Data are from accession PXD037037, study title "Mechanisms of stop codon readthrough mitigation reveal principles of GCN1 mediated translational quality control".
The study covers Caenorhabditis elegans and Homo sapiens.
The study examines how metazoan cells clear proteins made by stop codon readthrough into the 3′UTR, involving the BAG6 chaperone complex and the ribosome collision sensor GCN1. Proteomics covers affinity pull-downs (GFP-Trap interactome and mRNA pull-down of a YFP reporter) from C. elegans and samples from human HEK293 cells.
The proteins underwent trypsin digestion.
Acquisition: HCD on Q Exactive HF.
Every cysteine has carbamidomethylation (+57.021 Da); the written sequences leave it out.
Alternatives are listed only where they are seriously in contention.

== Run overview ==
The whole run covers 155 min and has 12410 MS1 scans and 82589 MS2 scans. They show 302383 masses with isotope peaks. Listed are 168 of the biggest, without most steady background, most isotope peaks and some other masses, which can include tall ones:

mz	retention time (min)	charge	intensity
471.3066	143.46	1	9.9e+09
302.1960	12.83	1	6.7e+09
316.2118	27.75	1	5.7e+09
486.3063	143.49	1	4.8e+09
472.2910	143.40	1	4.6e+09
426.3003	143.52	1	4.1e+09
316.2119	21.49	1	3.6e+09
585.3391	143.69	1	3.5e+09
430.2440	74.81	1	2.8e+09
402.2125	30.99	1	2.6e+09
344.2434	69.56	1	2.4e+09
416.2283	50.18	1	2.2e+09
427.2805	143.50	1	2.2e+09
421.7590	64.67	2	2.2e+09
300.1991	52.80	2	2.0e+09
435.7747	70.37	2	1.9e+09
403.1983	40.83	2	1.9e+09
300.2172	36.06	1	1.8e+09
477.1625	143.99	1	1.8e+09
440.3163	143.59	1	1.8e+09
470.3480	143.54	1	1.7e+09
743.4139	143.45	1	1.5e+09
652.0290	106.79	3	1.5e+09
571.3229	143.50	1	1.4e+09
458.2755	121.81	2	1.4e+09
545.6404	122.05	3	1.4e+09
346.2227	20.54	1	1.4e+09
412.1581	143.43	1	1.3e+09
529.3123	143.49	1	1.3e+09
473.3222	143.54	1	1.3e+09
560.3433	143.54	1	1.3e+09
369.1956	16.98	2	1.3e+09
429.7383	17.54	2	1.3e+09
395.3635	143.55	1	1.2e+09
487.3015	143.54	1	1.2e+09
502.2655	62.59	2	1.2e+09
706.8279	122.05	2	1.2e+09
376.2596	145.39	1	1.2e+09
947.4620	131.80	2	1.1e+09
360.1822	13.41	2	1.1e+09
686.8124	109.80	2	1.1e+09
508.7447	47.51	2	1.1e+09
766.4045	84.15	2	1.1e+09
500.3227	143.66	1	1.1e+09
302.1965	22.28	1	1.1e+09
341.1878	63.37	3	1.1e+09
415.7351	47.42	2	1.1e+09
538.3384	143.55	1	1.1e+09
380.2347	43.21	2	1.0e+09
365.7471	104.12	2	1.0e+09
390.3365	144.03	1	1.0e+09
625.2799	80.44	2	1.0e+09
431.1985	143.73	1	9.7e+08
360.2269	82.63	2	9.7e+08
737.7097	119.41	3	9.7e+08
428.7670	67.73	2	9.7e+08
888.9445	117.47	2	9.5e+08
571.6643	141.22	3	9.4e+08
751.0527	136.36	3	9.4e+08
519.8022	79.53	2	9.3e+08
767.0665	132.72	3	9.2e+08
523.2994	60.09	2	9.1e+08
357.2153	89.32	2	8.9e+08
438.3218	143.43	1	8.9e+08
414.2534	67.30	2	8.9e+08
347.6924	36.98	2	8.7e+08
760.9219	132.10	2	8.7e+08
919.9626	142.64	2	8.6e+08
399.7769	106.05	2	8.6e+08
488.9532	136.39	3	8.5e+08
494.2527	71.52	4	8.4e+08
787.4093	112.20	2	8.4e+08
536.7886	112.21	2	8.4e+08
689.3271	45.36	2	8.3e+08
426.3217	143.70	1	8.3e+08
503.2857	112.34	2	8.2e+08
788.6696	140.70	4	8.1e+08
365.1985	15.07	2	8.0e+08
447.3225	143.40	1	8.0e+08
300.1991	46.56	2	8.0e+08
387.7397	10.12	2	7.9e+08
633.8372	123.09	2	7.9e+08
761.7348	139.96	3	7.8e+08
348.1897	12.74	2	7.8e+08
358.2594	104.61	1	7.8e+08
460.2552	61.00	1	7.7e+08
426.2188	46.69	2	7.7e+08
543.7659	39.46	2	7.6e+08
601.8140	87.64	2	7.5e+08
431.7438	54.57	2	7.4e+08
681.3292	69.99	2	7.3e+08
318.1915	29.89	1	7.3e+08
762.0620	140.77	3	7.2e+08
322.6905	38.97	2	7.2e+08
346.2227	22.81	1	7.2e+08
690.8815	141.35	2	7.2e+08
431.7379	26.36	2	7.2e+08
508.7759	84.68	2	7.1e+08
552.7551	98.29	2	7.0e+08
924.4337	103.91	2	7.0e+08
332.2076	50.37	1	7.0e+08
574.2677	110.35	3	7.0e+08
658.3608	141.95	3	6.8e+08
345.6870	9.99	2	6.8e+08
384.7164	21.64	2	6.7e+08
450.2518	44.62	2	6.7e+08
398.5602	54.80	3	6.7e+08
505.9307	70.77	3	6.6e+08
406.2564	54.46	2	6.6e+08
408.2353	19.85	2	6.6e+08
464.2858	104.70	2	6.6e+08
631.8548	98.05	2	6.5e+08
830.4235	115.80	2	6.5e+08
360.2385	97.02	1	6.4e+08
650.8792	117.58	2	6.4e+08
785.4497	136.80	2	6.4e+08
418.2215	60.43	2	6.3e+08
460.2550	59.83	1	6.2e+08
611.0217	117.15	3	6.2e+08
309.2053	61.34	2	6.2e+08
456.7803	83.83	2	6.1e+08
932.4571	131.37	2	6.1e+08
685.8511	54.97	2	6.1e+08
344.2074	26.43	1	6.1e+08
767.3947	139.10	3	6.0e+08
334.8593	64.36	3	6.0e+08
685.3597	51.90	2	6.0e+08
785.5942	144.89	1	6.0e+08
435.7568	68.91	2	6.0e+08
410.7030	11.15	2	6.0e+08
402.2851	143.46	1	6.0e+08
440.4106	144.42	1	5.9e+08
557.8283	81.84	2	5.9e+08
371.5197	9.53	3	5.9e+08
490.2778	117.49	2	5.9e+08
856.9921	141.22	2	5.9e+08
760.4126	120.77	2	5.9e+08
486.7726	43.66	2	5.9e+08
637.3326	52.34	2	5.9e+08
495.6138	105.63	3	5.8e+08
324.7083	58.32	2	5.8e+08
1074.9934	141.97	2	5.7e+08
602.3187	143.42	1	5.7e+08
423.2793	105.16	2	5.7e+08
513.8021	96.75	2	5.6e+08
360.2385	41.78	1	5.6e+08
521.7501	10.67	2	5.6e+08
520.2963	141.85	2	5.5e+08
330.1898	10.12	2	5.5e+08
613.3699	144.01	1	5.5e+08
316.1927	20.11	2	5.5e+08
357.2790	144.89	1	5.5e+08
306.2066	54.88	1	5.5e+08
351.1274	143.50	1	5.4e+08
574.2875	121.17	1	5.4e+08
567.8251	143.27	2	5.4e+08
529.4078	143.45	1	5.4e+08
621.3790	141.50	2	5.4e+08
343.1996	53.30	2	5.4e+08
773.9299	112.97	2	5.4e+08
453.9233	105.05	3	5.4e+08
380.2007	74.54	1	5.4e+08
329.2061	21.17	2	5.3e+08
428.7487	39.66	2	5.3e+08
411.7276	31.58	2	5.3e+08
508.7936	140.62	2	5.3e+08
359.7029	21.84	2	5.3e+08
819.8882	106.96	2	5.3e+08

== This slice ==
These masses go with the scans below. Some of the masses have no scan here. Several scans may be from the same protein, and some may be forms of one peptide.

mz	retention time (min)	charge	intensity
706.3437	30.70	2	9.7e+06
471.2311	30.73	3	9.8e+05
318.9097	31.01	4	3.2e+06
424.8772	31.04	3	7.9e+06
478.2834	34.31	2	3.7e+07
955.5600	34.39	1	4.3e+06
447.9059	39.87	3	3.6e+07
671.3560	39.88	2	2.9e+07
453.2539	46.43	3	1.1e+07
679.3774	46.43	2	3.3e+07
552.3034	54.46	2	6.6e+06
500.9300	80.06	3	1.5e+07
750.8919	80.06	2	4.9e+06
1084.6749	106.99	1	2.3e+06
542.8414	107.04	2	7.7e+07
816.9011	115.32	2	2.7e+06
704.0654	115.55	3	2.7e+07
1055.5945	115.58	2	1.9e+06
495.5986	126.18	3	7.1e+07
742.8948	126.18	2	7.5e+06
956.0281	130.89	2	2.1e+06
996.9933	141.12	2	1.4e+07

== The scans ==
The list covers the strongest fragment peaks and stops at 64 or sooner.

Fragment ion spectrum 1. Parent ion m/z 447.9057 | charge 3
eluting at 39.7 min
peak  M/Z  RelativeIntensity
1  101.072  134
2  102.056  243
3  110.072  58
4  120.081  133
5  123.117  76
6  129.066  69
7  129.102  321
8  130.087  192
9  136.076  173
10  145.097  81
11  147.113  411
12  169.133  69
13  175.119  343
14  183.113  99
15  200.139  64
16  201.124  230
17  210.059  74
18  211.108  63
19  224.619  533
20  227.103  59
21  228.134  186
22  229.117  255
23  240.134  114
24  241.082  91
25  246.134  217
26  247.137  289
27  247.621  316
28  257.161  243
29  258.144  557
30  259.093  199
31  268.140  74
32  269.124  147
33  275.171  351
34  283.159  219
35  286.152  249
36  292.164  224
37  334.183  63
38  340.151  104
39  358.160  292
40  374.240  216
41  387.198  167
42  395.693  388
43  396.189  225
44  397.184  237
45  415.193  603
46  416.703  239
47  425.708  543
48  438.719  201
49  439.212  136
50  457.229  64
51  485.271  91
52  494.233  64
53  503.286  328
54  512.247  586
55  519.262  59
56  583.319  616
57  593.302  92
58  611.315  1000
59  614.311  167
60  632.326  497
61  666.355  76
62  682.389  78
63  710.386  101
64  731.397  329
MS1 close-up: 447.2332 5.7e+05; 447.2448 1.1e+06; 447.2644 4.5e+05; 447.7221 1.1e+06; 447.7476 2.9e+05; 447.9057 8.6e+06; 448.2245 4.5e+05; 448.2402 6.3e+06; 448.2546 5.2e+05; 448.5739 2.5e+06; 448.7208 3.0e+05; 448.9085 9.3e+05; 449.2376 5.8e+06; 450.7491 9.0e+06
Explained peaks: 101.072 (imm Q); 102.056 (a1); 129.102 (y1-H2O); 130.087 (y1-NH3); 147.113 (y1); 200.139 (internal VQ-CO); 201.124 (internal VE-CO); 211.108 (internal VE-H2O); 227.103 (internal EP); 228.134 (internal VQ); 229.117 (internal VE); 241.082 (internal EE-H2O); 247.621 (b4-H2O++); 257.161 (y2-H2O); 258.144 (y2-NH3); 259.093 (internal EE); 268.140 (b2-H2O); 269.124 (b2-NH3); 275.171 (y2); 286.152 (b2); 340.151 (internal VEE-H2O); 358.160 (internal VEE); 374.240 (y3); 387.198 (a3); 397.184 (b3-H2O); 415.193 (b3); 457.229 (internal VVEE); 485.271 (y4-H2O); 494.233 (b4-H2O); 503.286 (y4); 512.247 (b4); 583.319 (a5); 593.302 (b5-H2O); 611.315 (b5); 614.311 (y5-H2O); 632.326 (y5); 682.389 (a6); 710.386 (b6); 731.397 (y6)
ID: EREPVVEEVQK, confident

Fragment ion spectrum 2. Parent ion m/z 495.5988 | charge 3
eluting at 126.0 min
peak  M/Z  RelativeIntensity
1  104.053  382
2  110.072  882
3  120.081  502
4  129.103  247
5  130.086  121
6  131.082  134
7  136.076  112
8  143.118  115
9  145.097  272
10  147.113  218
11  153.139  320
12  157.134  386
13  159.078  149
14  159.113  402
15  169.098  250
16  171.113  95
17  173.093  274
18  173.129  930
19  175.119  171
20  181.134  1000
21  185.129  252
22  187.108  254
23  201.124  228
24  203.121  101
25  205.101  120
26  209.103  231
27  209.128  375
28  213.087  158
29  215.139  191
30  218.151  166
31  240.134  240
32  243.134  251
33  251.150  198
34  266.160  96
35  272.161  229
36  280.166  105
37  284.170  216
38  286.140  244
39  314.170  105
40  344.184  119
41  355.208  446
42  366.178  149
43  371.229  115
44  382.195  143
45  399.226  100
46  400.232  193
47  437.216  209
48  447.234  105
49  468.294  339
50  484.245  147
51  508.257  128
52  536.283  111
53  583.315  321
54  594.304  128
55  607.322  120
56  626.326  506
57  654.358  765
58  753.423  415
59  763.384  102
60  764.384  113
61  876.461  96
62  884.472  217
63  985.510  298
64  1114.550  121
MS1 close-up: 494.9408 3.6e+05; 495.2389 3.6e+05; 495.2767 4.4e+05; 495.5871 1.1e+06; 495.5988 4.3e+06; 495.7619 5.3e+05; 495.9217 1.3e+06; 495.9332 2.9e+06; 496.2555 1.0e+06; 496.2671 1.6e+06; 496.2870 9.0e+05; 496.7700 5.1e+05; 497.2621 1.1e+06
Explained peaks: 104.053 (imm M); 110.072 (imm H); 129.103 (y1-H2O); 130.086 (y1-NH3); 147.113 (y1); 159.113 (a2); 169.098 (b2-H2O); 187.108 (b2); 201.124 (y2-NH3); 218.151 (y2); 240.134 (b3-H2O); 272.161 (internal SAL); 286.140 (internal VAD); 314.170 (internal ALE); 344.184 (internal LET); 355.208 (y3); 366.178 (internal DLH); 371.229 (b4); 399.226 (internal VADL); 437.216 (internal ADLH); 468.294 (y4); 583.315 (y5); 654.358 (y6); 753.423 (y7); 884.472 (y8); 985.510 (y9); 1114.550 (y10)
ID: VSALETMVADLHAK, confident

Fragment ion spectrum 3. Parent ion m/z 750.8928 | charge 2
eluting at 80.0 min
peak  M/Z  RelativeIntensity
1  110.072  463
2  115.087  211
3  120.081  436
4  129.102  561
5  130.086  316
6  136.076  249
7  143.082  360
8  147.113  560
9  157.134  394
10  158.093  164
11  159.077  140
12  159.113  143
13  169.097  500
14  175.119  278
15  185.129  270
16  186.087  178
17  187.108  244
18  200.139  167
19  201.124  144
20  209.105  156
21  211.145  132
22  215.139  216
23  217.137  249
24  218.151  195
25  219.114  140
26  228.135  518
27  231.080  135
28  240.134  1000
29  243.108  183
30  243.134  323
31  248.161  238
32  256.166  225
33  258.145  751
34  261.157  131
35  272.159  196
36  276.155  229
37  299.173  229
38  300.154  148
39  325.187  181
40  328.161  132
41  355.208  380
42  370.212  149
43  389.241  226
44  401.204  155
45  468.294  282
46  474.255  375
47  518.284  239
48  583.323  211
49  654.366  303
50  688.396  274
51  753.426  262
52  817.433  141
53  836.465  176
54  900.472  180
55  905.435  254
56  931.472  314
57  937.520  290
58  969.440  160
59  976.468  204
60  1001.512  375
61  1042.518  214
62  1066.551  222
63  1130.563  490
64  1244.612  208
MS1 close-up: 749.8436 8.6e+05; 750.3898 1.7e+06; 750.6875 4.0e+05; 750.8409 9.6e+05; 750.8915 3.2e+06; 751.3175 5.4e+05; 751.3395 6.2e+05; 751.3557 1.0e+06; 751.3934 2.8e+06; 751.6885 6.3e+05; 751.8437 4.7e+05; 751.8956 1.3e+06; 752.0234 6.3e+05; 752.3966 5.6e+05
Against scan 2, the neutral mass is about 16.00 Da heavier. Recurring here: that scan's b2, y1, y2, y3, y4, y5, y6 and y7. Moved by the same mass: that scan's y8 to 900.472, y9 to 1001.512, y10 to 1130.563.
Explained peaks: 110.072 (imm H); 129.102 (y1-H2O); 130.086 (y1-NH3); 147.113 (y1); 159.113 (a2); 169.097 (b2-H2O); 187.108 (b2); 200.139 (y2-H2O); 201.124 (y2-NH3); 218.151 (y2); 240.134 (b3-H2O); 258.145 (b3); 272.159 (internal SAL); 300.154 (internal ADL); 355.208 (y3); 401.204 (internal SALE); 468.294 (y4); 583.323 (y5); 654.366 (y6); 753.426 (y7); 836.465 (y8-CH4SO); 900.472 (y8); 1001.512 (y9); 1066.551 (y10-CH4SO); 1130.563 (y10)
ID: VSALETM[+15.9949]VADLHAK, confident

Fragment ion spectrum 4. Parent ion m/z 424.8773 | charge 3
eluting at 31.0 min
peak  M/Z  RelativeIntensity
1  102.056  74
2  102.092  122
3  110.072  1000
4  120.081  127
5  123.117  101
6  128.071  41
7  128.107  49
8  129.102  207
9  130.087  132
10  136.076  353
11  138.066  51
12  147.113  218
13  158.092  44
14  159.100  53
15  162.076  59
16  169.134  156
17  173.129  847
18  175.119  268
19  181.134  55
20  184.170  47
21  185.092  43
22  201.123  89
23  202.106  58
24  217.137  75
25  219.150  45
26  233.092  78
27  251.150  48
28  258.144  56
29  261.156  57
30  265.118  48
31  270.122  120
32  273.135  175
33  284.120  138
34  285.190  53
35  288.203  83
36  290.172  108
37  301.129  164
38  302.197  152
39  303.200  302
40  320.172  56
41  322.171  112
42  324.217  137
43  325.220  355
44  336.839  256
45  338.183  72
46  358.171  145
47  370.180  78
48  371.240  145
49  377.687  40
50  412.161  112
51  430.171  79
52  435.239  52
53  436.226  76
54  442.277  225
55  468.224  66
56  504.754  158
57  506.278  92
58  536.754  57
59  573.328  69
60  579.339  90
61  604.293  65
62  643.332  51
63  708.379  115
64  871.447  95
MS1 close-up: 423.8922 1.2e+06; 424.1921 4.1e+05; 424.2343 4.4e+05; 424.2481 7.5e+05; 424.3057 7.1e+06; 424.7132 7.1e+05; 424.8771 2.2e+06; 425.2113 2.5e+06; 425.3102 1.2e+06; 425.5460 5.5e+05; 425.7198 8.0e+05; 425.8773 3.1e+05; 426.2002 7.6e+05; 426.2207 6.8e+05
Explained peaks: 102.056 (imm E); 110.072 (imm H); 136.076 (imm Y); 158.092 (y1-NH3); 173.129 (a2); 175.119 (y1); 201.123 (b2); 288.203 (y2); 290.172 (y5-CH4SO++); 320.172 (b3-H2O); 322.171 (y5++); 338.183 (b3); 358.171 (y8+++); 371.240 (y3-CH4SO); 377.687 (y6-H2O++); 412.161 (internal HYE-H2O); 430.171 (internal HYE); 435.239 (y3); 436.226 (y7-CH4SO++); 442.277 (y4-CH4SO); 468.224 (y7++); 504.754 (y8-CH4SO++); 506.278 (y4); 536.754 (y8++); 579.339 (y5-CH4SO); 643.332 (y5); 708.379 (y6-CH4SO); 871.447 (y7-CH4SO)
ID: SLHYEHAM[+15.9949]IR, confident

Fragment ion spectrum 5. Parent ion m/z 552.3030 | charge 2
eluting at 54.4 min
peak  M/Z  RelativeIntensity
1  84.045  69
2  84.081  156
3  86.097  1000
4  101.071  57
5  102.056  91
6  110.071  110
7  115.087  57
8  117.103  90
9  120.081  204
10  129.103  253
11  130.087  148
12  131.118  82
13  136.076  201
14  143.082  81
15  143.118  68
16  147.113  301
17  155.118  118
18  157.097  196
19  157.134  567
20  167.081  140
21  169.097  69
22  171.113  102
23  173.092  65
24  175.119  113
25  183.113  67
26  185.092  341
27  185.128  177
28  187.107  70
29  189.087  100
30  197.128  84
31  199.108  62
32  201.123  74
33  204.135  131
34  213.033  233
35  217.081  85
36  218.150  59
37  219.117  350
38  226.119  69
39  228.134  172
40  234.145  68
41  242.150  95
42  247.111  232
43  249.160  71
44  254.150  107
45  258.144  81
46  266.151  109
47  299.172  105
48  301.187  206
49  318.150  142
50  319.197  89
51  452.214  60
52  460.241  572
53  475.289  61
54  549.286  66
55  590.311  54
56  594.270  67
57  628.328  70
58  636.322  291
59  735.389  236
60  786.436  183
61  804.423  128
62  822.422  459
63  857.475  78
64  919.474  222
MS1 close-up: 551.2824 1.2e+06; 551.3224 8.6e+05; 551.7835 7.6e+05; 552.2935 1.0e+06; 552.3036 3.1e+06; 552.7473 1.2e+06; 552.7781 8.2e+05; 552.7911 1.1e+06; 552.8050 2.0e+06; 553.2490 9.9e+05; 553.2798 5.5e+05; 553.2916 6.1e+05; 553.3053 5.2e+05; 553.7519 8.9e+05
Explained peaks: 84.045 (imm E-H2O); 84.081 (imm K-NH3); 86.097 (imm L/I); 102.056 (imm E); 129.103 (y1-H2O); 130.087 (y1-NH3); 147.113 (y1); 157.097 (internal PS-CO); 157.134 (a2); 167.081 (internal PS-H2O); 169.097 (internal SV-H2O); 173.092 (internal TA); 185.092 (internal PS); 185.128 (b2); 187.107 (internal SV); 189.087 (internal ST); 201.123 (y2-NH3); 218.150 (y2); 301.187 (y3-H2O); 319.197 (y3); 460.241 (y9++); 549.286 (y5); 636.322 (y6); 735.389 (y7); 822.422 (y8); 919.474 (y9)
ID: ALPSVSTETAK, confident

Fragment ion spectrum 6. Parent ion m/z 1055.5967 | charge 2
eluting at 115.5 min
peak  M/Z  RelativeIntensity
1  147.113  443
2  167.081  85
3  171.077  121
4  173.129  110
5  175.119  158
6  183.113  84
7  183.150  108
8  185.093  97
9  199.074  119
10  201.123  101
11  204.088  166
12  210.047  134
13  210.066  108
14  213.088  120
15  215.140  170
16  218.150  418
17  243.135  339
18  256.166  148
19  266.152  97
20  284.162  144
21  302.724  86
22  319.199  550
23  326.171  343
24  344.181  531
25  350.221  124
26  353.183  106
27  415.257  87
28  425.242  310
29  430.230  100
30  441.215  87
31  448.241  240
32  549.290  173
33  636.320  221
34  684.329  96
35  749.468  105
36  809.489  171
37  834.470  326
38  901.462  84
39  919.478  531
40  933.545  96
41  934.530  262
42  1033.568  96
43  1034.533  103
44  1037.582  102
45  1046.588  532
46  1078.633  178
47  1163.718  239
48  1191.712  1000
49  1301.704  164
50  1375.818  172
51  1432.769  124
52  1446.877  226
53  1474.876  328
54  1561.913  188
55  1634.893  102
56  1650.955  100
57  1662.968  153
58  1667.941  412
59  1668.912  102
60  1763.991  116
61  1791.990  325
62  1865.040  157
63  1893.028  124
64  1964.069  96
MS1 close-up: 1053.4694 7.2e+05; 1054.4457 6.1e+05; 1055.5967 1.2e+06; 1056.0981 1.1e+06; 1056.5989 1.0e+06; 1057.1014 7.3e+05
Relative to scan 5, this peptide measures about 1006.59 Da heavier. The peaks in common include that scan's y1, y2, y3, y5, y6 and y9. Shifted by that mass: that scan's b2 to 1191.712 (b11 here).
Explained peaks: 147.113 (y1); 167.081 (internal PS-H2O); 185.093 (internal PS); 201.123 (y2-NH3); 215.140 (a2); 218.150 (y2); 243.135 (b2); 266.152 (internal PSV-H2O); 284.162 (internal PSV); 319.199 (y3); 326.171 (b3-H2O); 344.181 (b3); 425.242 (b4-H2O); 430.230 (y4-H2O); 448.241 (y4); 549.290 (y5); 636.320 (y6); 809.489 (b7); 834.470 (y16++); 901.462 (y9-H2O); 919.478 (y9); 934.530 (y18++); 1046.588 (precursor-H2O++); 1078.633 (b10); 1163.718 (a11); 1191.712 (b11); 1301.704 (y13); 1375.818 (b13); 1446.877 (a14); 1474.876 (b14); 1561.913 (b15); 1662.968 (b16); 1667.941 (y16); 1763.991 (a17); 1791.990 (b17); 1865.040 (a18); 1893.028 (b18); 1964.069 (b19)
ID: LETVPLRPTALPSVSTETAK, confident

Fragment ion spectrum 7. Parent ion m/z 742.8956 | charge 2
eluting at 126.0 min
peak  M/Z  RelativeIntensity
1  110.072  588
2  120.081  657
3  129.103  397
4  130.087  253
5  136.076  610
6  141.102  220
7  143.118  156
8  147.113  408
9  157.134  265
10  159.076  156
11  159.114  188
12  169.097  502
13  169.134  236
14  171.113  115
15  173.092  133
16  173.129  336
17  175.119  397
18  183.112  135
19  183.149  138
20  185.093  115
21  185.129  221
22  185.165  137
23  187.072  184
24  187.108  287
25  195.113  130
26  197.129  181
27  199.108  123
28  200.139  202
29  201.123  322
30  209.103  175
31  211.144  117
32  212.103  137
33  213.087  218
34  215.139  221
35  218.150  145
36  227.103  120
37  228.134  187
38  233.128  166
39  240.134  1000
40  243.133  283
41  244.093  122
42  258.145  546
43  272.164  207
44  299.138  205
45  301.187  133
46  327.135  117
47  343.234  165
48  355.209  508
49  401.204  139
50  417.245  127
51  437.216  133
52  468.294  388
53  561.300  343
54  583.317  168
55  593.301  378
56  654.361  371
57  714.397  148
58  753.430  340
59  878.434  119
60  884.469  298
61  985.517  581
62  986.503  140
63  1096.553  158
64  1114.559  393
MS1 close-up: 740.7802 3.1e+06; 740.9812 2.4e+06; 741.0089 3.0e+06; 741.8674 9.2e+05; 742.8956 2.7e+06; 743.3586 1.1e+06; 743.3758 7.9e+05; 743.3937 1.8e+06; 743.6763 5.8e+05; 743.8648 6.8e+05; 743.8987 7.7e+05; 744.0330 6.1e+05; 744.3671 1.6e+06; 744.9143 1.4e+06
The same neutral mass as scan 2, in a different charge state and at about the same time. Shared peaks include scan 2's y3, y4, y5, y6, y7, y8, y9 and y10.
Explained peaks: 110.072 (imm H); 129.103 (y1-H2O); 130.087 (y1-NH3); 143.118 (internal VA-CO); 147.113 (y1); 157.134 (internal AL-CO); 159.076 (internal SA); 159.114 (a2); 169.097 (b2-H2O); 171.113 (internal VA); 185.129 (internal AL); 187.072 (internal AD); 187.108 (b2); 200.139 (y2-H2O); 201.123 (y2-NH3); 209.103 (internal HA); 215.139 (internal LE-CO); 218.150 (y2); 240.134 (b3-H2O); 243.133 (internal LE); 258.145 (b3); 355.209 (y3); 401.204 (internal SALE); 437.216 (internal ADLH); 468.294 (y4); 583.317 (y5); 654.361 (y6); 753.430 (y7); 884.469 (y8); 985.517 (y9); 1096.553 (y10-H2O); 1114.559 (y10)
ID: VSALETMVADLHAK, confident

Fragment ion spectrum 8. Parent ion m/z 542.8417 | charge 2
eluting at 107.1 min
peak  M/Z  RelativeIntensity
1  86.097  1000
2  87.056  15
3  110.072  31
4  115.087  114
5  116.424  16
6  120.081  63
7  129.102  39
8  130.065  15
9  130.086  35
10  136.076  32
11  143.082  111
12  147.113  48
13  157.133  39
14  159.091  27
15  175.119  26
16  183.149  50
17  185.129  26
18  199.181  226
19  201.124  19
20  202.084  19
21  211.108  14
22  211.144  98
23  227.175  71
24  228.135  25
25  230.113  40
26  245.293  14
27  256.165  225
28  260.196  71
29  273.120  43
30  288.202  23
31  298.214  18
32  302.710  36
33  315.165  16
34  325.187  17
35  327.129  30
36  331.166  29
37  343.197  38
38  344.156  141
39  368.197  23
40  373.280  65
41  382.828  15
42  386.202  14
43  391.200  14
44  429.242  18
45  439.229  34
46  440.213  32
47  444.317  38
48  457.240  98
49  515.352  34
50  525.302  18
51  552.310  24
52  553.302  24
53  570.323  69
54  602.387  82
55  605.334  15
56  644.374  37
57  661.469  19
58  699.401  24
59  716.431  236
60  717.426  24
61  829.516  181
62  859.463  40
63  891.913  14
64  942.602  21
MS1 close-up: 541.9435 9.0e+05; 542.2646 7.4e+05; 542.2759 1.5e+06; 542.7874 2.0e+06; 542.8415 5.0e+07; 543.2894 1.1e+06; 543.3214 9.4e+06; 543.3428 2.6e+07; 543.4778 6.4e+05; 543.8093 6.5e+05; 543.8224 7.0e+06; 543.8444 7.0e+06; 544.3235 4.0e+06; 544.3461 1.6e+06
Explained peaks: 86.097 (imm L/I); 87.056 (imm N); 115.087 (a2); 129.102 (y1-H2O); 130.086 (y1-NH3); 143.082 (b2); 147.113 (y1); 157.133 (internal AI-CO); 185.129 (internal AI); 199.181 (internal II-CO); 202.084 (internal NS); 227.175 (internal II); 228.135 (internal IN); 230.113 (internal SAA); 256.165 (b3); 260.196 (y2); 273.120 (internal NSA); 298.214 (internal AII); 315.165 (internal INS); 343.197 (internal SAAL); 344.156 (internal NSAA); 373.280 (y3); 386.202 (internal INSA); 444.317 (y4); 515.352 (y5); 552.310 (b6-H2O); 553.302 (b6-NH3); 570.323 (b6); 602.387 (y6); 699.401 (y7-NH3); 716.431 (y7); 829.516 (y8); 942.602 (y9)
ID: AAIINSAALLK, confident

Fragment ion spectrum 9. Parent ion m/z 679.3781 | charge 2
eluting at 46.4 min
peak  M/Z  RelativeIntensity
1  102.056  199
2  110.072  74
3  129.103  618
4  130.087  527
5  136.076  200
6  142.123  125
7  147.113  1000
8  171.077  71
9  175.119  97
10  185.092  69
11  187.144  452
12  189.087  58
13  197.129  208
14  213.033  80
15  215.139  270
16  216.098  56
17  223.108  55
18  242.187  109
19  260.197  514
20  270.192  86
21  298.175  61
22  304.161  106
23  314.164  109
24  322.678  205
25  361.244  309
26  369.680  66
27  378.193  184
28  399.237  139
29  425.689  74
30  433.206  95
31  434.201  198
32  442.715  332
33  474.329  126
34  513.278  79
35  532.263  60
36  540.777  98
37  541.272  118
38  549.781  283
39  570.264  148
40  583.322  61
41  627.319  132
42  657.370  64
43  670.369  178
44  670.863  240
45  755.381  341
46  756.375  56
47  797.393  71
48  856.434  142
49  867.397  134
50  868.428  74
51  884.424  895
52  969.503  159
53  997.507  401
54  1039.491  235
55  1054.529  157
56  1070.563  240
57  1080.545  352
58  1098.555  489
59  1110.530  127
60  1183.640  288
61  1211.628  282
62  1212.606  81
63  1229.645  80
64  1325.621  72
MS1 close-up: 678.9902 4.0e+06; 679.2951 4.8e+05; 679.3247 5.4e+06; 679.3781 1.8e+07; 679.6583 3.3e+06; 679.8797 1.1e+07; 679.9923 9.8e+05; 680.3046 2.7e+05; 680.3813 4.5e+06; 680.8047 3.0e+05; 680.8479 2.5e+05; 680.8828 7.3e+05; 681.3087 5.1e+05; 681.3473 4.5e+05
Explained peaks: 102.056 (imm E); 129.103 (y1-H2O); 130.087 (y1-NH3); 147.113 (y1); 242.187 (y2-H2O); 260.197 (y2); 270.192 (b2); 314.164 (b5++); 361.244 (y3); 369.680 (b6-NH3++); 378.193 (b6++); 399.237 (b3); 434.201 (b7-NH3++); 442.715 (b7++); 474.329 (y4); 513.278 (b4); 540.777 (b9-H2O++); 541.272 (b9-NH3++); 549.781 (b9++); 627.319 (b5); 670.369 (precursor-H2O++); 670.863 (precursor-NH3++); 755.381 (b6); 867.397 (b7-NH3); 884.424 (b7); 997.507 (b8); 1070.563 (a9); 1080.545 (b9-H2O); 1098.555 (b9); 1183.640 (y10-H2O); 1211.628 (b10)
ID: RIENNQELTLK, confident
Likely also present: ITTSGSYNTAGNANLHEER (3+, m/z 678.99): 175.119 (y1); 215.139 (b2); 304.161 (y2); 433.206 (y3); 570.264 (y4); 797.393 (y6); 868.428 (y7); 1039.491 (y9); 1110.530 (y10); 1325.621 (y12)

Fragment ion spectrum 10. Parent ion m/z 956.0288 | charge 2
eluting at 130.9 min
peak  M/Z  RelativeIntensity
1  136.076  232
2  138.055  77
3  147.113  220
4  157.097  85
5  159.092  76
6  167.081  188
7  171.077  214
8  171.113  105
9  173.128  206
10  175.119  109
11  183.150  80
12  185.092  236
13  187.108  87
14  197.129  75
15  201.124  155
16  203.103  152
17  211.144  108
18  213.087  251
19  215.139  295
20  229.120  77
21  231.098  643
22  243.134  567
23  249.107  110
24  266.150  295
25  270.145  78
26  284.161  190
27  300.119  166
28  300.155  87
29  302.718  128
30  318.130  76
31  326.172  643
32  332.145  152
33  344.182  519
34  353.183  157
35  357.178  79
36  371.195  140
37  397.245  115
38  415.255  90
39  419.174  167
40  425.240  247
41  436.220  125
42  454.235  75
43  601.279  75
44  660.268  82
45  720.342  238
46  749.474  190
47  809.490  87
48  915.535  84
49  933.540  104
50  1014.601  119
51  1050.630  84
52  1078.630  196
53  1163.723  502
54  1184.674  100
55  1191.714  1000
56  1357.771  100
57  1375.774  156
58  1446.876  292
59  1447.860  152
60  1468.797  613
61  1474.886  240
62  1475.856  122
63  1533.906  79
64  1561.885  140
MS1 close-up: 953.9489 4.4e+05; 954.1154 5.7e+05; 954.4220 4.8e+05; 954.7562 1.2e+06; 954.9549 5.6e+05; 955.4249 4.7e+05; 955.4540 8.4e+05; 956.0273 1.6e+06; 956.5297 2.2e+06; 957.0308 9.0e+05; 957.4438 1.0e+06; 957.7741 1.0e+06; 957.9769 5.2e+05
Relative to scan 6, this peptide measures about 199.14 Da lighter. Shared peaks include scan 6's b2, b3, b7, b10, b11, b14 and b15. Moved by the same mass: that scan's y4 to 249.107 (y2 here), y9 to 720.342 (y7 here), y16 to 1468.797 (y14 here).
Explained peaks: 157.097 (internal PS-CO); 167.081 (internal PS-H2O); 173.128 (internal TV-CO); 183.150 (internal PL-CO); 185.092 (internal PS); 187.108 (internal SV); 197.129 (internal VP); 201.124 (internal TV); 211.144 (internal PL); 215.139 (a2); 231.098 (y2-H2O); 243.134 (b2); 249.107 (y2); 266.150 (internal PSV-H2O); 270.145 (internal PTA); 284.161 (internal PSV); 300.119 (internal STE-H2O); 318.130 (internal STE); 326.172 (b3-H2O); 332.145 (y3-H2O); 344.182 (b3); 371.195 (internal PSVS); 397.245 (internal LPSV); 419.174 (y4-H2O); 425.240 (b4-H2O); 601.279 (internal PSVSTE); 720.342 (y7); 809.490 (b7); 1050.630 (a10); 1078.630 (b10); 1163.723 (a11); 1191.714 (b11); 1357.771 (b13-H2O); 1375.774 (b13); 1446.876 (a14); 1468.797 (y14); 1474.886 (b14); 1533.906 (a15); 1561.885 (b15)
ID: LETVPLRPTALPSVSTET, confident

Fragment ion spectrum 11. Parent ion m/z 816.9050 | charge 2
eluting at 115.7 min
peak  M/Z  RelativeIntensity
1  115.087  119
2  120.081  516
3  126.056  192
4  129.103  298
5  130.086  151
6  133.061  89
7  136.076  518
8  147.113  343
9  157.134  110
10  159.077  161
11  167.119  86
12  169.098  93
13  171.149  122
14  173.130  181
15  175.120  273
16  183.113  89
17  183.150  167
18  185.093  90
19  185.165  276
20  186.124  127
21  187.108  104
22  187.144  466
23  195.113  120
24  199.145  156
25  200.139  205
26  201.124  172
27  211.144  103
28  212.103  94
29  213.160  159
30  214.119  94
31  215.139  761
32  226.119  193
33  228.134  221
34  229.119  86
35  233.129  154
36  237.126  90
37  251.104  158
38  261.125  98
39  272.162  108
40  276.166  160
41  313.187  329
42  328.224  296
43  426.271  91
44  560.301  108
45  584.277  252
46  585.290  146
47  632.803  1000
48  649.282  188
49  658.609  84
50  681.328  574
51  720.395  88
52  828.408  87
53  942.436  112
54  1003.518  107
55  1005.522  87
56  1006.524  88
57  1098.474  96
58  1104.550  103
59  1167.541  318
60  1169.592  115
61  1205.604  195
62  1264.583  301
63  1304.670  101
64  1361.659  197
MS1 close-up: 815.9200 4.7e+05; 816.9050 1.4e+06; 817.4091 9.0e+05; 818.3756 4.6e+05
Explained peaks: 120.081 (imm F); 159.077 (b2); 175.120 (y1); 272.162 (b3); 276.166 (y2); 584.277 (y9++); 632.803 (y10++); 681.328 (y11++); 942.436 (y7); 1167.541 (y9); 1264.583 (y10); 1361.659 (y11)
ID: SALPPPQFFNEETR, confident

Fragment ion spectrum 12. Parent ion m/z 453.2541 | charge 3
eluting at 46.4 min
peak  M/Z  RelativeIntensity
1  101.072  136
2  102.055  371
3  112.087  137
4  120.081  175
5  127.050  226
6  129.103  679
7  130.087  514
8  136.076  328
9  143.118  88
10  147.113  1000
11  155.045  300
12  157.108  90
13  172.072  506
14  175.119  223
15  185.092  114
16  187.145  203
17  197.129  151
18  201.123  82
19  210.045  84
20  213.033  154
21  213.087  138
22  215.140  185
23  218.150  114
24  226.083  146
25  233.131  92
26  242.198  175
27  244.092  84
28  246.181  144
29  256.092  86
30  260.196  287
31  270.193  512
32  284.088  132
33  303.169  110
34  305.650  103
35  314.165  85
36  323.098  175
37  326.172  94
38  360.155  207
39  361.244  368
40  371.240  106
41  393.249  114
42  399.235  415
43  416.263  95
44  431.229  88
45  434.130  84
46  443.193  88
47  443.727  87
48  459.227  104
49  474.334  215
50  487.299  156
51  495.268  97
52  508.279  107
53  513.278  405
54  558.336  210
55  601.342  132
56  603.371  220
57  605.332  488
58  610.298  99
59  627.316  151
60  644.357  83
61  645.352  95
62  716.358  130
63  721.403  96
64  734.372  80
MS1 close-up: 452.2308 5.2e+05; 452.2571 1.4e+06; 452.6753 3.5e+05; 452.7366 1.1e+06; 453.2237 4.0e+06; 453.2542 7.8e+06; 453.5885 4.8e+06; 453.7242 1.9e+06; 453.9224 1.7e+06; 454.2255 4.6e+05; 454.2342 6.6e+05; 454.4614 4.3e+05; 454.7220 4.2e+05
The same neutral mass as scan 9, in a different charge state and at about the same time. Shared peaks include that scan's b2, b3, b4, b5, b5++, y1, y2 and y3.
Explained peaks: 101.072 (imm Q); 102.055 (imm E); 112.087 (imm R-NH3); 129.103 (y1-H2O); 130.087 (y1-NH3); 147.113 (y1); 242.198 (a2); 260.196 (y2); 270.193 (b2); 305.650 (b5-NH3++); 314.165 (b5++); 361.244 (y3); 371.240 (a3); 399.235 (b3); 495.268 (b4-H2O); 513.278 (b4); 603.371 (y5); 610.298 (b5-NH3); 627.316 (b5)
ID: RIENNQELTLK, confident
Likely also present: GNEPDFVK (2+, m/z 453.22): 172.072 (b2); 246.181 (y2); 393.249 (y3); 508.279 (y4); 605.332 (y5); 734.372 (y6)

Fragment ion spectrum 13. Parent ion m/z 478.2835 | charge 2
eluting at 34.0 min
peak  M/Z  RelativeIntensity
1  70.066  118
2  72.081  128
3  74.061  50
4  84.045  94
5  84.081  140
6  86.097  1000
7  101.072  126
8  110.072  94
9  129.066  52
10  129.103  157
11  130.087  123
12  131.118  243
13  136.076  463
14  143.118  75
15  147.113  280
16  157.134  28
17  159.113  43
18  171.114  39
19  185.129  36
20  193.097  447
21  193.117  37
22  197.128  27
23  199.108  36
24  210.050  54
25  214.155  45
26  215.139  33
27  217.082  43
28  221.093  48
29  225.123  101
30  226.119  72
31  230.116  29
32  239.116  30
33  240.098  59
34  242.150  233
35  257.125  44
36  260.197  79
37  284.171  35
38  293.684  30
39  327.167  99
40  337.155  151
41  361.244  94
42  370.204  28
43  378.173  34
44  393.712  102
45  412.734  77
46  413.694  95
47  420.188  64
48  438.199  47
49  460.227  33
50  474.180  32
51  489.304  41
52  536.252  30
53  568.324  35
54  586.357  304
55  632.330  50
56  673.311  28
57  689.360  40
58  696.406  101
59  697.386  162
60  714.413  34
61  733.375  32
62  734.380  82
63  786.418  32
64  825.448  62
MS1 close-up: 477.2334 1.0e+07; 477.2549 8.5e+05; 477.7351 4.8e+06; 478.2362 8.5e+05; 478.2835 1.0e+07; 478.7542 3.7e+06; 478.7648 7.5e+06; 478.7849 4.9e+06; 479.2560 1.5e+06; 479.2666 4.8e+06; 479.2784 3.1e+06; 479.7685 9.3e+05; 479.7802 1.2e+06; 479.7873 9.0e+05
Explained peaks: 70.066 (imm P); 74.061 (imm T); 84.045 (imm Q-NH3); 84.081 (imm K-NH3); 86.097 (imm L/I); 101.072 (imm Q); 129.103 (y1-H2O); 130.087 (y1-NH3); 147.113 (y1); 197.128 (internal TI-H2O); 214.155 (a2); 215.139 (internal TI); 225.123 (b2-NH3); 226.119 (internal QP); 230.116 (internal QT); 242.150 (b2); 257.125 (internal QQ); 260.197 (y2); 293.684 (y5++); 327.167 (internal PQT); 361.244 (y3); 370.204 (b3); 412.734 (y7-H2O++); 489.304 (y4); 586.357 (y5); 696.406 (y6-H2O); 697.386 (y6-NH3); 714.413 (y6); 825.448 (y7-NH3)
ID: IQQPQTIK, confident

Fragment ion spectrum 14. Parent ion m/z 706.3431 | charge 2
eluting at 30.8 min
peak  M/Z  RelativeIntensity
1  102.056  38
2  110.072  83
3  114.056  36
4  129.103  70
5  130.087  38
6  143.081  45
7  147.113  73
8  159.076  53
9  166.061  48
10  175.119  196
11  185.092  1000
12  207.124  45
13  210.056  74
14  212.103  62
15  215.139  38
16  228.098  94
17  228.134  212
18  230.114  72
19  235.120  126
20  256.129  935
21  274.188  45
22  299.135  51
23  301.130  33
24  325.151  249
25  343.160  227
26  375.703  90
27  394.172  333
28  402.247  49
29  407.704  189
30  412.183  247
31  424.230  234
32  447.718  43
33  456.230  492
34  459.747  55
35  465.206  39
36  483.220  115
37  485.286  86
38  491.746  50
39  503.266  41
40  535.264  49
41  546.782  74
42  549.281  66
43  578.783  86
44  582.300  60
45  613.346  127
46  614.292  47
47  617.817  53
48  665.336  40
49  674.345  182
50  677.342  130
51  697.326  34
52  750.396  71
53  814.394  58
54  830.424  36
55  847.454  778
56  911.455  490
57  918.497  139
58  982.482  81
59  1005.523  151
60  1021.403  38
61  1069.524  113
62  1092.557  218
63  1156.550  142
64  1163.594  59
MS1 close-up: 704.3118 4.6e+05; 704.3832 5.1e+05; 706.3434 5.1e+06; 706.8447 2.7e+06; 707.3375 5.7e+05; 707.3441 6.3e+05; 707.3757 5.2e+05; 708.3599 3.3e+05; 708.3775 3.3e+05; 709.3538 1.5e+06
Explained peaks: 110.072 (imm H); 114.056 (b1); 143.081 (internal AA); 159.076 (internal AS); 175.119 (y1); 185.092 (b2); 207.124 (internal PH-CO); 212.103 (internal AAS-H2O); 228.134 (a3); 230.114 (internal AAS); 235.120 (internal PH); 256.129 (b3); 274.188 (y2); 325.151 (b4-H2O); 343.160 (b4); 375.703 (y6-CH4SO++); 402.247 (y3); 407.704 (y6++); 412.183 (b5-H2O); 424.230 (y7-CH4SO++); 447.718 (y7-NH3++); 456.230 (y7++); 459.747 (y8-CH4SO++); 483.220 (b6-H2O); 485.286 (y4-CH4SO); 491.746 (y8++); 503.266 (y9-CH4SO++); 535.264 (y9++); 546.782 (y10-CH4SO++); 549.281 (y4); 578.783 (y10++); 582.300 (y11-CH4SO++); 613.346 (y5-CH4SO); 614.292 (y11++); 674.345 (precursor-CH4SO++); 677.342 (y5); 697.326 (precursor-H2O++); 814.394 (y6); 847.454 (y7-CH4SO); 911.455 (y7); 918.497 (y8-CH4SO); 982.482 (y8); 1005.523 (y9-CH4SO); 1069.524 (y9); 1092.557 (y10-CH4SO); 1156.550 (y10); 1163.594 (y11-CH4SO)
ID: [+42.0106]-AAASSAPHQM[+15.9949]QVR, confident

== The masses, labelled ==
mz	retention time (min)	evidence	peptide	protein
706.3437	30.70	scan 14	[+42.0106]-AAASSAPHQM[+15.9949]QVR	sqst-1
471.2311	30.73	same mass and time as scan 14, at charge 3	[+42.0106]-AAASSAPHQM[+15.9949]QVR	sqst-1
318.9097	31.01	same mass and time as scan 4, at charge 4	SLHYEHAM[+15.9949]IR	sqst-1
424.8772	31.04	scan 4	SLHYEHAM[+15.9949]IR	sqst-1
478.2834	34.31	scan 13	IQQPQTIK	sqst-1
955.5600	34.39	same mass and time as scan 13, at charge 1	IQQPQTIK	sqst-1
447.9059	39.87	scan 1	EREPVVEEVQK	sqst-1
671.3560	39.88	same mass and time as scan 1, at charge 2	EREPVVEEVQK	sqst-1
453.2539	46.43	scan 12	RIENNQELTLK	sqst-1
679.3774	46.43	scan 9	RIENNQELTLK	sqst-1
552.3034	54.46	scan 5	ALPSVSTETAK	sqst-1
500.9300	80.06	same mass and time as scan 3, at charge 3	VSALETM[+15.9949]VADLHAK	sqst-1
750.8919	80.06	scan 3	VSALETM[+15.9949]VADLHAK	sqst-1
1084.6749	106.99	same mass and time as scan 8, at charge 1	AAIINSAALLK	sqst-1
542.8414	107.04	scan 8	AAIINSAALLK	sqst-1
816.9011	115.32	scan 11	SALPPPQFFNEETR	sqst-1
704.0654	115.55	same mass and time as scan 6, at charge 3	LETVPLRPTALPSVSTETAK	sqst-1
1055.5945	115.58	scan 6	LETVPLRPTALPSVSTETAK	sqst-1
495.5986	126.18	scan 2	VSALETMVADLHAK	sqst-1
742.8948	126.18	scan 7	VSALETMVADLHAK	sqst-1
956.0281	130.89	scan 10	LETVPLRPTALPSVSTET	sqst-1
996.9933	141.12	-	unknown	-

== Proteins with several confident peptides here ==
- Scans 1, 2, 3, 4, 5, 6, 7, 8, 9, 10, 11, 12, 13 and 14: 11 peptides of ZZ-type domain-containing protein (sqst-1, Q22436). These scans cover residues 2-14, 91-110, 127-137, 149-173, 214-223, 253-260 and 319-343 of its 693 residues.